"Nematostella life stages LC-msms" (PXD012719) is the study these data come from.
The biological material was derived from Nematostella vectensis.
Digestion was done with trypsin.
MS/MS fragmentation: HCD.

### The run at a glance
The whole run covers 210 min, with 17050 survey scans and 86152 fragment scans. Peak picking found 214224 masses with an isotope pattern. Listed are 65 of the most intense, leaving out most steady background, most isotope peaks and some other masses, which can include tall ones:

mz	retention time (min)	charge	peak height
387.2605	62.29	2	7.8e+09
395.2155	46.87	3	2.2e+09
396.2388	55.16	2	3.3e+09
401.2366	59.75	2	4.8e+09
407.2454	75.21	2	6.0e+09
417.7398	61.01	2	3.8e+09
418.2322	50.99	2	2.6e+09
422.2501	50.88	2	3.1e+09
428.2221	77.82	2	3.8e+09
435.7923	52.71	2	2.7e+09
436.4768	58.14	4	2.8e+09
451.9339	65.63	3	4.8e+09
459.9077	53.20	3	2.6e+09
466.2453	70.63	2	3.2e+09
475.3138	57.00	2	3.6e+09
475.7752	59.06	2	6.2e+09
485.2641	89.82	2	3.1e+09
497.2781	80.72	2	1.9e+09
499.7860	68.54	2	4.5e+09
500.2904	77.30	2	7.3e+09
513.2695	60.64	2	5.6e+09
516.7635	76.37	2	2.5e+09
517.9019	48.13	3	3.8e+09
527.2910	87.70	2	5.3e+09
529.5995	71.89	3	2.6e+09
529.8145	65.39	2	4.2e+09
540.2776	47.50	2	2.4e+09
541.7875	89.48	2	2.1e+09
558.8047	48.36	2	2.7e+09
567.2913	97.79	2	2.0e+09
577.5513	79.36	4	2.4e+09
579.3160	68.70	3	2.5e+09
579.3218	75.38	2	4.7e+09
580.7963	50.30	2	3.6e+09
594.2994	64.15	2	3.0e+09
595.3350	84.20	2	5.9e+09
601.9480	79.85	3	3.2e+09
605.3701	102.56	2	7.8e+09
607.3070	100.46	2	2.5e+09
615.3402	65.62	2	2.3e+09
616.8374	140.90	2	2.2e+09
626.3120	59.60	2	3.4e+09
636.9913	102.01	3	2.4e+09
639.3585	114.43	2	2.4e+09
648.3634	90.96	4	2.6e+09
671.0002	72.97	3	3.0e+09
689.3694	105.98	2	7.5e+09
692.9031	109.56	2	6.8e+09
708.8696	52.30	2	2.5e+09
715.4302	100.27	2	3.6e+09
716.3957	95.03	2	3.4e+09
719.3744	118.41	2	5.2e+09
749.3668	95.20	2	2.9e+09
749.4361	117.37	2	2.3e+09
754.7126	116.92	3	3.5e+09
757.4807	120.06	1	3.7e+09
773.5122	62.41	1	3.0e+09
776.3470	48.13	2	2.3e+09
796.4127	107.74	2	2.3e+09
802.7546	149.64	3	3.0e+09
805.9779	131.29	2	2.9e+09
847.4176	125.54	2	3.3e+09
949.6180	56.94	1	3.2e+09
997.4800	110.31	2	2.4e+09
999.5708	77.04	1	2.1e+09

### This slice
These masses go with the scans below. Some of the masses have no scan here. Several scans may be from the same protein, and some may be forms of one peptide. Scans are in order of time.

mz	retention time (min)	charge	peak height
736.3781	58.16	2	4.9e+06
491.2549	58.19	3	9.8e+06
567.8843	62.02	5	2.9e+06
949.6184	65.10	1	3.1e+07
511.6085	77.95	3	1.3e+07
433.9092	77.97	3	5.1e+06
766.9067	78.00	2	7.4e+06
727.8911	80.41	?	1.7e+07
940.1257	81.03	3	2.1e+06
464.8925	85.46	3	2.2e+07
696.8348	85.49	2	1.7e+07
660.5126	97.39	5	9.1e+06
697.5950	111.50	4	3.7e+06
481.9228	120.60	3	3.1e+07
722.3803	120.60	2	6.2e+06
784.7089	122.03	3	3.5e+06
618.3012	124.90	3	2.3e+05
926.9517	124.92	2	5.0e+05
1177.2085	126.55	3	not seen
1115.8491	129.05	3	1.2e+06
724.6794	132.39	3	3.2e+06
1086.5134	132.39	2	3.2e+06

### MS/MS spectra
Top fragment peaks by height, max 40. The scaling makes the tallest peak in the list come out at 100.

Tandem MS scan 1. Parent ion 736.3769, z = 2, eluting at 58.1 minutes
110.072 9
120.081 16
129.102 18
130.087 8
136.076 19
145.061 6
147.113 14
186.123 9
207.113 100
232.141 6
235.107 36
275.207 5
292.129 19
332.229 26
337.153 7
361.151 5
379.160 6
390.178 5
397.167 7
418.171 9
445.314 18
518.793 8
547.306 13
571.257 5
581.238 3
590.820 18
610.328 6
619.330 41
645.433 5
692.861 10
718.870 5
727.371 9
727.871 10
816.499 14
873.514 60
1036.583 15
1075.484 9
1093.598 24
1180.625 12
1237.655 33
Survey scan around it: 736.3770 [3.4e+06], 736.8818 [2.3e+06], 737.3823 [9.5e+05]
Peak annotations:
m/z 147.113: y(1)
m/z 275.207: y(2)
m/z 332.229: y(3)
m/z 445.314: y(4)
m/z 645.433: y(6)
m/z 816.499: y(8)
m/z 873.514: y(9)
m/z 1036.583: y(10)
m/z 518.793: y(10)(2+)
m/z 1093.598: y(11)
m/z 547.306: y(11)(2+)
m/z 1180.625: y(12)
m/z 590.820: y(12)(2+)
m/z 1237.655: y(13)
m/z 619.330: y(13)(2+)
m/z 692.861: y(14)(2+)
m/z 235.107: b(2)
m/z 292.129: b(3)
m/z 379.160: b(4)
m/z 129.102: y(1)-18
m/z 130.087: y(1)-17
m/z 610.328: y(13)-18(2+)
m/z 361.151: b(4)-18
m/z 418.171: b(5)-18
m/z 581.238: b(6)-18
m/z 207.113: a(2)
m/z 727.371: precursor-18(2+)
m/z 727.871: precursor-17(2+)
m/z 145.061: internal GS
m/z 186.123: internal GK
m/z 120.081: imm(F)
m/z 136.076: imm(Y)
Best match: SFGSGYGGNSLLGKK, probability 99%
Protein: phosphoenolpyruvate carboxykinase (GTP) (NEMVEDRAFT_v1g103590, A7S418)

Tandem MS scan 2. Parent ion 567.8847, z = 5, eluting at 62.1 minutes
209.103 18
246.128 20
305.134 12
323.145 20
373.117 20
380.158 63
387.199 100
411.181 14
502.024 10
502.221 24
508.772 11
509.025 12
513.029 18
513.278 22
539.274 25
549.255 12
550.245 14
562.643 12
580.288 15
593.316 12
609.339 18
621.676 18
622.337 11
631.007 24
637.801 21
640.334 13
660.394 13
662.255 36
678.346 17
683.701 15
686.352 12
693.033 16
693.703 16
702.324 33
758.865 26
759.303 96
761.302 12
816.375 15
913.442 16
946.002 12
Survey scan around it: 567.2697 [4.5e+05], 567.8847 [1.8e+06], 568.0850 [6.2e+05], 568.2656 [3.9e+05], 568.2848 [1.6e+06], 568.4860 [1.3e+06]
Peak annotations:
m/z 387.199: y(3)
m/z 502.221: y(4)
m/z 662.255: y(5)
m/z 759.303: y(6)
m/z 380.158: y(6)(2+)
m/z 411.181: b(3)
m/z 593.316: b(16)(3+)
m/z 946.002: b(17)(2+)
m/z 631.007: b(17)(3+)
m/z 693.033: b(18)(3+)
m/z 913.442: y(15)-18(2+)
m/z 246.128: a(2)
m/z 373.117: internal PC(+57.02)D
Best match: C(+57.02)LHSVGKPLKEGEKDVLWPC(+57.02)DPDR, probability 90%
Protein: phosphoenolpyruvate carboxykinase (GTP) (NEMVEDRAFT_v1g103590, A7S418)

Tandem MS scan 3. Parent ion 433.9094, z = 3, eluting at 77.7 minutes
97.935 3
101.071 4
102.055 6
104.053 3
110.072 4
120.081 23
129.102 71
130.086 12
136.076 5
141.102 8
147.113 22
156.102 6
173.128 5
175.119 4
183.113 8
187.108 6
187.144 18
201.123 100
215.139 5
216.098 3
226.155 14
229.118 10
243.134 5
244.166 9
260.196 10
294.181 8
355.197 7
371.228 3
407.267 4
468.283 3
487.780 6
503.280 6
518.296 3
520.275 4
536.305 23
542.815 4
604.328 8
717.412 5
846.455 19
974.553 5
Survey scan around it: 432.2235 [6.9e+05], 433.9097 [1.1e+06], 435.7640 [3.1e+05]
Peak annotations:
m/z 147.113: y(1)
m/z 260.196: y(2)
m/z 503.280: y(4)
m/z 604.328: y(5)
m/z 717.412: y(6)
m/z 846.455: y(7)
m/z 974.553: y(8)
m/z 487.780: y(8)(2+)
m/z 536.305: y(9)(2+)
m/z 229.118: b(2)
m/z 129.102: y(1)-18
m/z 130.086: y(1)-17
m/z 371.228: y(3)-18
m/z 201.123: a(2)
m/z 187.144: internal IT-28
m/z 215.139: internal IT
m/z 216.098: internal TN
m/z 226.155: internal PK
m/z 243.134: internal EI
m/z 355.197: internal PKE
m/z 468.283: internal LPKE
m/z 102.055: imm(E)
Best match: DLPKEITNELK, probability 99%
Protein: phosphoenolpyruvate carboxykinase (GTP) (NEMVEDRAFT_v1g103590, A7S418)

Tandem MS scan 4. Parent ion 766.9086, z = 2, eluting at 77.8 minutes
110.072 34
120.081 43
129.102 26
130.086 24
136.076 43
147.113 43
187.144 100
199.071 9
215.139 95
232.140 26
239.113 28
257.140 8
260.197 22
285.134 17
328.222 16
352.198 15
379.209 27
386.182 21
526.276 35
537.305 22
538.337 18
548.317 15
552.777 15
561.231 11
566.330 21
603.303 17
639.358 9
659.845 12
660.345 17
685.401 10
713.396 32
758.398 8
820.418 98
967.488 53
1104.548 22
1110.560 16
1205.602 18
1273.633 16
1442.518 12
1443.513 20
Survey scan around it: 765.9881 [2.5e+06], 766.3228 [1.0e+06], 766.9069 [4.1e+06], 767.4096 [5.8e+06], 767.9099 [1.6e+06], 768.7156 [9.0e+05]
Peak annotations:
m/z 147.113: y(1)
m/z 260.197: y(2)
m/z 537.305: y(4)
m/z 820.418: y(7)
m/z 967.488: y(8)
m/z 1104.548: y(9)
m/z 552.777: y(9)(2+)
m/z 1205.602: y(10)
m/z 603.303: y(10)(2+)
m/z 659.845: y(11)(2+)
m/z 215.139: b(2)
m/z 328.222: b(3)
m/z 566.330: b(5)
m/z 713.396: b(6)
m/z 1110.560: b(10)
m/z 1273.633: b(11)
m/z 129.102: y(1)-18
m/z 130.086: y(1)-17
m/z 548.317: b(5)-18
m/z 187.144: a(2)
m/z 538.337: a(5)
m/z 685.401: a(6)
m/z 758.398: precursor-17(2+)
m/z 239.113: internal TH
m/z 257.140: internal HF-28
m/z 285.134: internal HF
m/z 352.198: internal ITH
m/z 386.182: internal THF
m/z 561.231: internal PADNY
m/z 110.072: imm(H)
m/z 120.081: imm(F)
m/z 136.076: imm(Y)
m/z 660.345: y(11)(2+)+i
Best match: TIITHFPADNYIK, probability 99%
Protein: phosphoenolpyruvate carboxykinase (GTP) (NEMVEDRAFT_v1g103590, A7S418)

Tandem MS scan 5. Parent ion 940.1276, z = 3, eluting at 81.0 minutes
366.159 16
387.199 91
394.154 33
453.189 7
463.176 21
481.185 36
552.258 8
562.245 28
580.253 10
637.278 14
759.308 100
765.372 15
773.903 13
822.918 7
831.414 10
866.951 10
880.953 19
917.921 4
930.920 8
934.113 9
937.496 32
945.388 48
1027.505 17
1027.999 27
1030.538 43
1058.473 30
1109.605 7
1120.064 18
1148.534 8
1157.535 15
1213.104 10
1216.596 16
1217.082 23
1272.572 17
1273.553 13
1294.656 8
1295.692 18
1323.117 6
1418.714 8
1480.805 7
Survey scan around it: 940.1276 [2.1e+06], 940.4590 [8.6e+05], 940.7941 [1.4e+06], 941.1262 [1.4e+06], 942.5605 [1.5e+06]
Relative to scan 2, the neutral mass is about 17.03 Da lighter. Shared peaks include that scan's y(3) and y(6). Shifted by that mass, divided by the ion's charge: that scan's b(3) to 394.154, b(17)(2+) to 937.496.
Peak annotations:
m/z 387.199: y(3)
m/z 759.308: y(6)
m/z 945.388: y(7)
m/z 1058.473: y(8)
m/z 1157.535: y(9)
m/z 1272.572: y(10)
m/z 1027.505: y(17)(2+)
m/z 1120.064: y(19)(2+)
m/z 1213.104: y(21)(2+)
m/z 394.154: b(3)
m/z 481.185: b(4)
m/z 580.253: b(5)
m/z 637.278: b(6)
m/z 765.372: b(7)
m/z 1418.714: b(13)
m/z 773.903: b(14)(2+)
m/z 831.414: b(15)(2+)
m/z 880.953: b(16)(2+)
m/z 937.496: b(17)(2+)
m/z 1030.538: b(18)(2+)
m/z 1216.596: b(21)(2+)
m/z 463.176: b(4)-18
m/z 562.245: b(5)-18
m/z 822.918: b(15)-17(2+)
m/z 366.159: a(3)
m/z 453.189: a(4)
m/z 552.258: a(5)
m/z 934.113: precursor-18(3+)
m/z 1027.999: y(17)(2+)+i
Best match: C(+39.99)LHSVGKPLKEGEKDVLWPC(+57.02)DPDR, probability 70%
Protein: phosphoenolpyruvate carboxykinase (GTP) (NEMVEDRAFT_v1g103590, A7S418), if the peptide is right

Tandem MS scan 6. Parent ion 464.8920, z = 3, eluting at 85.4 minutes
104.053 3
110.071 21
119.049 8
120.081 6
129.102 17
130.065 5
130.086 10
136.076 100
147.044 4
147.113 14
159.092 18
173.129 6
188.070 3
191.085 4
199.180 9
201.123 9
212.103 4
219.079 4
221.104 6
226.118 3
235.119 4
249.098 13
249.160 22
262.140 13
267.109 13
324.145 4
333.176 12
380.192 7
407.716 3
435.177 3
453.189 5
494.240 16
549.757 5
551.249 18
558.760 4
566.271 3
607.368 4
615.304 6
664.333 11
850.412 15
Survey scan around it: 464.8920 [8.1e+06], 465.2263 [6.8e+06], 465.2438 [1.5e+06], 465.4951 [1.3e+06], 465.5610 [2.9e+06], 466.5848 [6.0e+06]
Peak annotations:
m/z 147.113: y(1)
m/z 262.140: y(2)
m/z 333.176: y(3)
m/z 551.249: y(5)
m/z 664.333: y(6)
m/z 850.412: y(7)
m/z 494.240: y(8)(2+)
m/z 558.760: y(9)(2+)
m/z 615.304: y(10)(2+)
m/z 566.271: b(9)(2+)
m/z 129.102: y(1)-18
m/z 130.086: y(1)-17
m/z 549.757: y(9)-18(2+)
m/z 249.160: a(2)
m/z 173.129: internal LS-28
m/z 191.085: internal SM-28
m/z 201.123: internal LS
m/z 219.079: internal SM
m/z 249.098: internal EH-18
m/z 267.109: internal EH
m/z 324.145: internal HW
m/z 380.192: internal LEH
m/z 435.177: internal EHW-18
m/z 453.189: internal EHW
m/z 104.053: imm(M)
m/z 110.071: imm(H)
m/z 136.076: imm(Y)
m/z 159.092: imm(W)
Best match: YLEHWLSMADK, probability 99%
Protein: phosphoenolpyruvate carboxykinase (GTP) (NEMVEDRAFT_v1g103590, A7S418)

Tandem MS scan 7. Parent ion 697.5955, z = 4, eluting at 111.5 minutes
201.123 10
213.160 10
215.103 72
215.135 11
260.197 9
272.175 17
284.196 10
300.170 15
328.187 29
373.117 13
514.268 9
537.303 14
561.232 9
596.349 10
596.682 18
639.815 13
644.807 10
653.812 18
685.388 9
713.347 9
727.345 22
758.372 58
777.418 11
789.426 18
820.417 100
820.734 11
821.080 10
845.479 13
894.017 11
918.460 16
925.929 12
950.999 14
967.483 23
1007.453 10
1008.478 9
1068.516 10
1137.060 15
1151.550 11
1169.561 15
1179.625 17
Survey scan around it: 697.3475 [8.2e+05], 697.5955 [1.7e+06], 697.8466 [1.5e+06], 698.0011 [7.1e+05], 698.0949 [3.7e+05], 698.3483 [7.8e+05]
Peak annotations:
m/z 260.197: y(2)
m/z 537.303: y(4)
m/z 820.417: y(7)
m/z 967.483: y(8)
m/z 950.999: y(16)(2+)
m/z 1137.060: y(19)(2+)
m/z 758.372: y(19)(3+)
m/z 215.103: b(2)
m/z 328.187: b(3)
m/z 514.268: b(4)
m/z 213.160: internal VL
m/z 272.175: internal LW-28
m/z 300.170: internal LW
m/z 373.117: internal PC(+57.02)D
m/z 561.232: internal PADNY
Best match: DVLWPC(+57.02)DPDRTIITHFPADNYIK at M+1, probability 90%
Protein: phosphoenolpyruvate carboxykinase (GTP) (NEMVEDRAFT_v1g103590, A7S418)

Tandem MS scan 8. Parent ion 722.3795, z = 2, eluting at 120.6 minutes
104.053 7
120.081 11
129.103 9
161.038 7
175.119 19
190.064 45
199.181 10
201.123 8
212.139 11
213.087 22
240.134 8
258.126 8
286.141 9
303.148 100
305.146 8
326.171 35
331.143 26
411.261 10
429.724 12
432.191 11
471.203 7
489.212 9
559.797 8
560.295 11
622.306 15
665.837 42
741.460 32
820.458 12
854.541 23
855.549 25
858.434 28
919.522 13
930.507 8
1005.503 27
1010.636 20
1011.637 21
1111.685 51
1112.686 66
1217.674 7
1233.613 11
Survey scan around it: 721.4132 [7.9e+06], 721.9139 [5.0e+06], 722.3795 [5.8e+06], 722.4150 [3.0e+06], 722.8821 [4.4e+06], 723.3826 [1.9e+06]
Peak annotations:
m/z 175.119: y(1)
m/z 622.306: y(4)
m/z 858.434: y(6)
m/z 429.724: y(6)(2+)
m/z 1005.503: y(7)
m/z 559.797: y(8)(2+)
m/z 1233.613: y(9)
m/z 665.837: y(10)(2+)
m/z 326.171: b(3)
m/z 120.081: imm(F)
Best match: LPDIFHVNWFR, probability 99%
Protein: phosphoenolpyruvate carboxykinase (GTP) (NEMVEDRAFT_v1g103590, A7S418)

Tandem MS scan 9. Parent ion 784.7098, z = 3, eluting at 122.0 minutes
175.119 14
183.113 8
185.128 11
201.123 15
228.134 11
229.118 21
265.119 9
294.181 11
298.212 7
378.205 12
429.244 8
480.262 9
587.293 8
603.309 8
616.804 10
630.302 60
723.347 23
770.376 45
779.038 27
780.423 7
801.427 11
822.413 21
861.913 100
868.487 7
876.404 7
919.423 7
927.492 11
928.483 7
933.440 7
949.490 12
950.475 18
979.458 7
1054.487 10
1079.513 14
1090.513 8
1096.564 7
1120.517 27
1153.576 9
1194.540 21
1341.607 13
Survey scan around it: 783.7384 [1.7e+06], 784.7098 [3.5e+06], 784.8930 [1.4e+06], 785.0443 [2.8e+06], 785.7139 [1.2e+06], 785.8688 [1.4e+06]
Peak annotations:
m/z 175.119: y(1)
m/z 876.404: y(7)
m/z 1120.517: y(9)
m/z 861.913: y(14)(2+)
m/z 919.423: y(15)(2+)
m/z 228.134: b(2)
m/z 630.302: b(5)
m/z 616.804: b(10)(2+)
m/z 979.458: b(16)(2+)
m/z 1054.487: y(17)-17(2+)
m/z 779.038: precursor-17(3+)
m/z 603.309: internal PFAMR
Best match: (+43.01)-AIMRDPFAMRPFFGYNYGR, probability 35%
Protein: phosphoenolpyruvate carboxykinase (GTP) (NEMVEDRAFT_v1g103590, A7S418), if the peptide is right

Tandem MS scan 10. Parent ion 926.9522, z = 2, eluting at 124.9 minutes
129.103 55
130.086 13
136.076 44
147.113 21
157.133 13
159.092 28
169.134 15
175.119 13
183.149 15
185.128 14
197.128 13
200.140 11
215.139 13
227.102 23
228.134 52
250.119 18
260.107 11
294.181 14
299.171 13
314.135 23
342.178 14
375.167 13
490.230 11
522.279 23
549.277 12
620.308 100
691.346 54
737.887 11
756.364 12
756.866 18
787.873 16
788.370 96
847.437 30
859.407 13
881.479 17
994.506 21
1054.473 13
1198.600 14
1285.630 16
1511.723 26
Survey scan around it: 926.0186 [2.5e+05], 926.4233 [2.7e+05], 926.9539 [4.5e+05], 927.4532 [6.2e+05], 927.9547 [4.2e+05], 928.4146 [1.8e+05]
Peak annotations:
m/z 147.113: y(1)
m/z 620.308: y(6)
m/z 691.346: y(7)
m/z 847.437: y(9)
m/z 994.506: y(10)
m/z 1198.600: y(12)
m/z 1285.630: y(13)
m/z 1511.723: y(15)
m/z 756.364: y(15)(2+)
m/z 228.134: b(2)
m/z 342.178: b(3)
m/z 129.103: y(1)-18
m/z 130.086: y(1)-17
m/z 200.140: a(2)
m/z 227.102: internal PE
m/z 314.135: internal PES
m/z 756.866: y(15)(2+)+i
Best match: (+43.01)-AINPESGFFGVAPGTSMK, probability 85%
Protein: phosphoenolpyruvate carboxykinase (GTP) (NEMVEDRAFT_v1g103590, A7S418)

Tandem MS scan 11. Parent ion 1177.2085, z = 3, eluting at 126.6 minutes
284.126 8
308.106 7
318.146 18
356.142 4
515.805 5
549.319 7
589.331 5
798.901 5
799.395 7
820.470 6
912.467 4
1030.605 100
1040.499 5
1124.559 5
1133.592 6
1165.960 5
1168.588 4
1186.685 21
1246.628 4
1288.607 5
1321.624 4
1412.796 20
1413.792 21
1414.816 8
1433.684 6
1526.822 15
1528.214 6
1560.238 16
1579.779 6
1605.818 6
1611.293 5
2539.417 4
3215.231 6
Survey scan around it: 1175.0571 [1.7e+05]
Peak annotations:
m/z 549.319: y(5)
m/z 820.470: y(8)
m/z 1030.605: y(10)
m/z 515.805: y(10)(2+)
m/z 1186.685: y(12)
m/z 1412.796: y(14)
m/z 1526.822: y(15)
m/z 308.106: b(2)
m/z 912.467: y(17)-18(2+)
m/z 284.126: internal PEG
m/z 1413.792: y(14)+i
Best match: FC(+57.02)TPSANC(+57.02)EIM(+15.99)DKDWENPEGVPISAILFGGR at M+3, probability 30%; else FC(+57.02)TPSAN(+0.98)C(+57.02)EIM(+15.99)DKDWENPEGVPISAILFGGR at M+2, probability 25%
The extra dalton could be deamidation or an isotope peak.
Protein: phosphoenolpyruvate carboxykinase (GTP) (NEMVEDRAFT_v1g103590, A7S418), if the peptide is right

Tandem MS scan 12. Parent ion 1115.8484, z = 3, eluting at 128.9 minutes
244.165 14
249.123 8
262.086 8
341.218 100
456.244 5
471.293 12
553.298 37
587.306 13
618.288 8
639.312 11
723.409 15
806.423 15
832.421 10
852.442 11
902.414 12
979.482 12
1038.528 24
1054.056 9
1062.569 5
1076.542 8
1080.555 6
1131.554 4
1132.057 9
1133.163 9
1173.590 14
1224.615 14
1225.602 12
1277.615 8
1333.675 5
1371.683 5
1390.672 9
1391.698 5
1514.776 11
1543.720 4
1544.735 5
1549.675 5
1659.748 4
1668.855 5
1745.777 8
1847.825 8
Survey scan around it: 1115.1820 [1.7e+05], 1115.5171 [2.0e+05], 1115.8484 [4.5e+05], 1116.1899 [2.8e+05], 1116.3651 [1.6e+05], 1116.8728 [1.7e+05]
Peak annotations:
m/z 244.165: y(2)
m/z 341.218: y(3)
m/z 456.244: y(4)
m/z 553.298: y(5)
m/z 723.409: y(7)
m/z 852.442: y(8)
m/z 1038.528: y(9)
m/z 1224.615: y(10)
m/z 1371.683: y(11)
m/z 1543.720: y(13)
m/z 1745.777: y(15)
m/z 262.086: b(2)
m/z 618.288: b(5)
m/z 832.421: b(7)
m/z 979.482: b(8)
m/z 1080.555: b(9)
m/z 1277.615: b(11)-18
m/z 639.312: b(11)-18(2+)
m/z 249.123: internal FT
m/z 1544.735: y(13)+i
Best match: TC(+57.02)LKDTIFTNTAMTSDGDFWWEGLPDPPK at M+2, probability 98%
Protein: phosphoenolpyruvate carboxykinase (GTP) (NEMVEDRAFT_v1g103590, A7S418)

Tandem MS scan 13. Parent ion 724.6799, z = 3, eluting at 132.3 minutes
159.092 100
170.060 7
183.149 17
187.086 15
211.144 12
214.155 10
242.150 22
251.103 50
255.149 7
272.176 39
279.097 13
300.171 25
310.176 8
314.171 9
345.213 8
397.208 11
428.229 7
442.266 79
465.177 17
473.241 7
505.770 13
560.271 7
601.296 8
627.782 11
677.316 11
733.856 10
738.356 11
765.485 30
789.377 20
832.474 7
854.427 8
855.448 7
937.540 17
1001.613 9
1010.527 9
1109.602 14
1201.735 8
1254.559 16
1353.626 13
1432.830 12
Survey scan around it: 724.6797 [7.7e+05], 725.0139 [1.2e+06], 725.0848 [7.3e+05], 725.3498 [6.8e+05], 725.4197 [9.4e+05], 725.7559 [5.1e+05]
Peak annotations:
m/z 310.176: y(2)
m/z 473.241: y(3)
m/z 601.296: y(4)
m/z 738.356: y(5)
m/z 1254.559: y(9)
m/z 627.782: y(9)(2+)
m/z 1353.626: y(10)
m/z 677.316: y(10)(2+)
m/z 733.856: y(11)(2+)
m/z 854.427: y(13)(2+)
m/z 279.097: b(2)
m/z 465.177: b(3)
m/z 789.377: y(12)-17(2+)
m/z 251.103: a(2)
m/z 214.155: internal LQ-28
m/z 242.150: internal LQ
m/z 428.229: internal WLQ
m/z 159.092: imm(W)
Best match: DYWLQIVC(+57.02)ENLHQYYK, probability 99%
Protein: phosphoenolpyruvate carboxykinase (GTP) (NEMVEDRAFT_v1g103590, A7S418)
Looks chimeric with: IWPLADYITVHVPLIPPTK/3 at m/z 725.09, with b(2) 300.171, y(3) 345.213, y(4) 442.266, y(7) 765.485, y(9) 1001.613, y(11) 1201.735

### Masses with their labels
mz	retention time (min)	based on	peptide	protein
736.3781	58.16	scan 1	SFGSGYGGNSLLGKK	phosphoenolpyruvate carboxykinase (GTP) (A7S418)
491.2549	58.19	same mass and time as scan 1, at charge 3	SFGSGYGGNSLLGKK	phosphoenolpyruvate carboxykinase (GTP) (A7S418)
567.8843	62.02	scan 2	C(+57.02)LHSVGKPLKEGEKDVLWPC(+57.02)DPDR	phosphoenolpyruvate carboxykinase (GTP) (A7S418)
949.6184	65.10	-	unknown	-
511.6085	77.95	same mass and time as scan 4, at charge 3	TIITHFPADNYIK	phosphoenolpyruvate carboxykinase (GTP) (A7S418)
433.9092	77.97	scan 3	DLPKEITNELK	phosphoenolpyruvate carboxykinase (GTP) (A7S418)
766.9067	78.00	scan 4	TIITHFPADNYIK	phosphoenolpyruvate carboxykinase (GTP) (A7S418)
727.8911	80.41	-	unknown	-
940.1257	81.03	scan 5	C(+39.99)LHSVGKPLKEGEKDVLWPC(+57.02)DPDR (uncertain)	phosphoenolpyruvate carboxykinase (GTP) (A7S418), if the peptide is right
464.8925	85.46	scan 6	YLEHWLSMADK	phosphoenolpyruvate carboxykinase (GTP) (A7S418)
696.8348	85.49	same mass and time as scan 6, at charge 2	YLEHWLSMADK	phosphoenolpyruvate carboxykinase (GTP) (A7S418)
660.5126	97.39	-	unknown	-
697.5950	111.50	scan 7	DVLWPC(+57.02)DPDRTIITHFPADNYIK at M+1	phosphoenolpyruvate carboxykinase (GTP) (A7S418)
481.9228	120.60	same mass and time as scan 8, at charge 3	LPDIFHVNWFR	phosphoenolpyruvate carboxykinase (GTP) (A7S418)
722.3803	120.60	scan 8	LPDIFHVNWFR	phosphoenolpyruvate carboxykinase (GTP) (A7S418)
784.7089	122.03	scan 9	(+43.01)-AIMRDPFAMRPFFGYNYGR (only a guess)	phosphoenolpyruvate carboxykinase (GTP) (A7S418), if the peptide is right
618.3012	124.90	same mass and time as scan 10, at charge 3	(+43.01)-AINPESGFFGVAPGTSMK	phosphoenolpyruvate carboxykinase (GTP) (A7S418)
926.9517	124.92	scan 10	(+43.01)-AINPESGFFGVAPGTSMK	phosphoenolpyruvate carboxykinase (GTP) (A7S418)
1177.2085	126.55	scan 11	FC(+57.02)TPSANC(+57.02)EIM(+15.99)DKDWENPEGVPISAILFGGR at M+3 (only a guess)	phosphoenolpyruvate carboxykinase (GTP) (A7S418), if the peptide is right
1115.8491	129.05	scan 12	TC(+57.02)LKDTIFTNTAMTSDGDFWWEGLPDPPK at M+2	phosphoenolpyruvate carboxykinase (GTP) (A7S418)
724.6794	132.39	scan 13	DYWLQIVC(+57.02)ENLHQYYK	phosphoenolpyruvate carboxykinase (GTP) (A7S418)
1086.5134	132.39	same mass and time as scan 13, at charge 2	DYWLQIVC(+57.02)ENLHQYYK	phosphoenolpyruvate carboxykinase (GTP) (A7S418)

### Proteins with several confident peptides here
- Scans 1, 2, 3, 4, 6, 7, 8, 10, 12 and 13: 10 peptides of phosphoenolpyruvate carboxykinase (GTP) (NEMVEDRAFT_v1g103590, A7S418). These scans cover residues 189-240, 321-338, 346-374, 489-499, 507-517, 582-597 and 603-613 of its 622 residues. Scans 5, 9 and 11 may belong here too.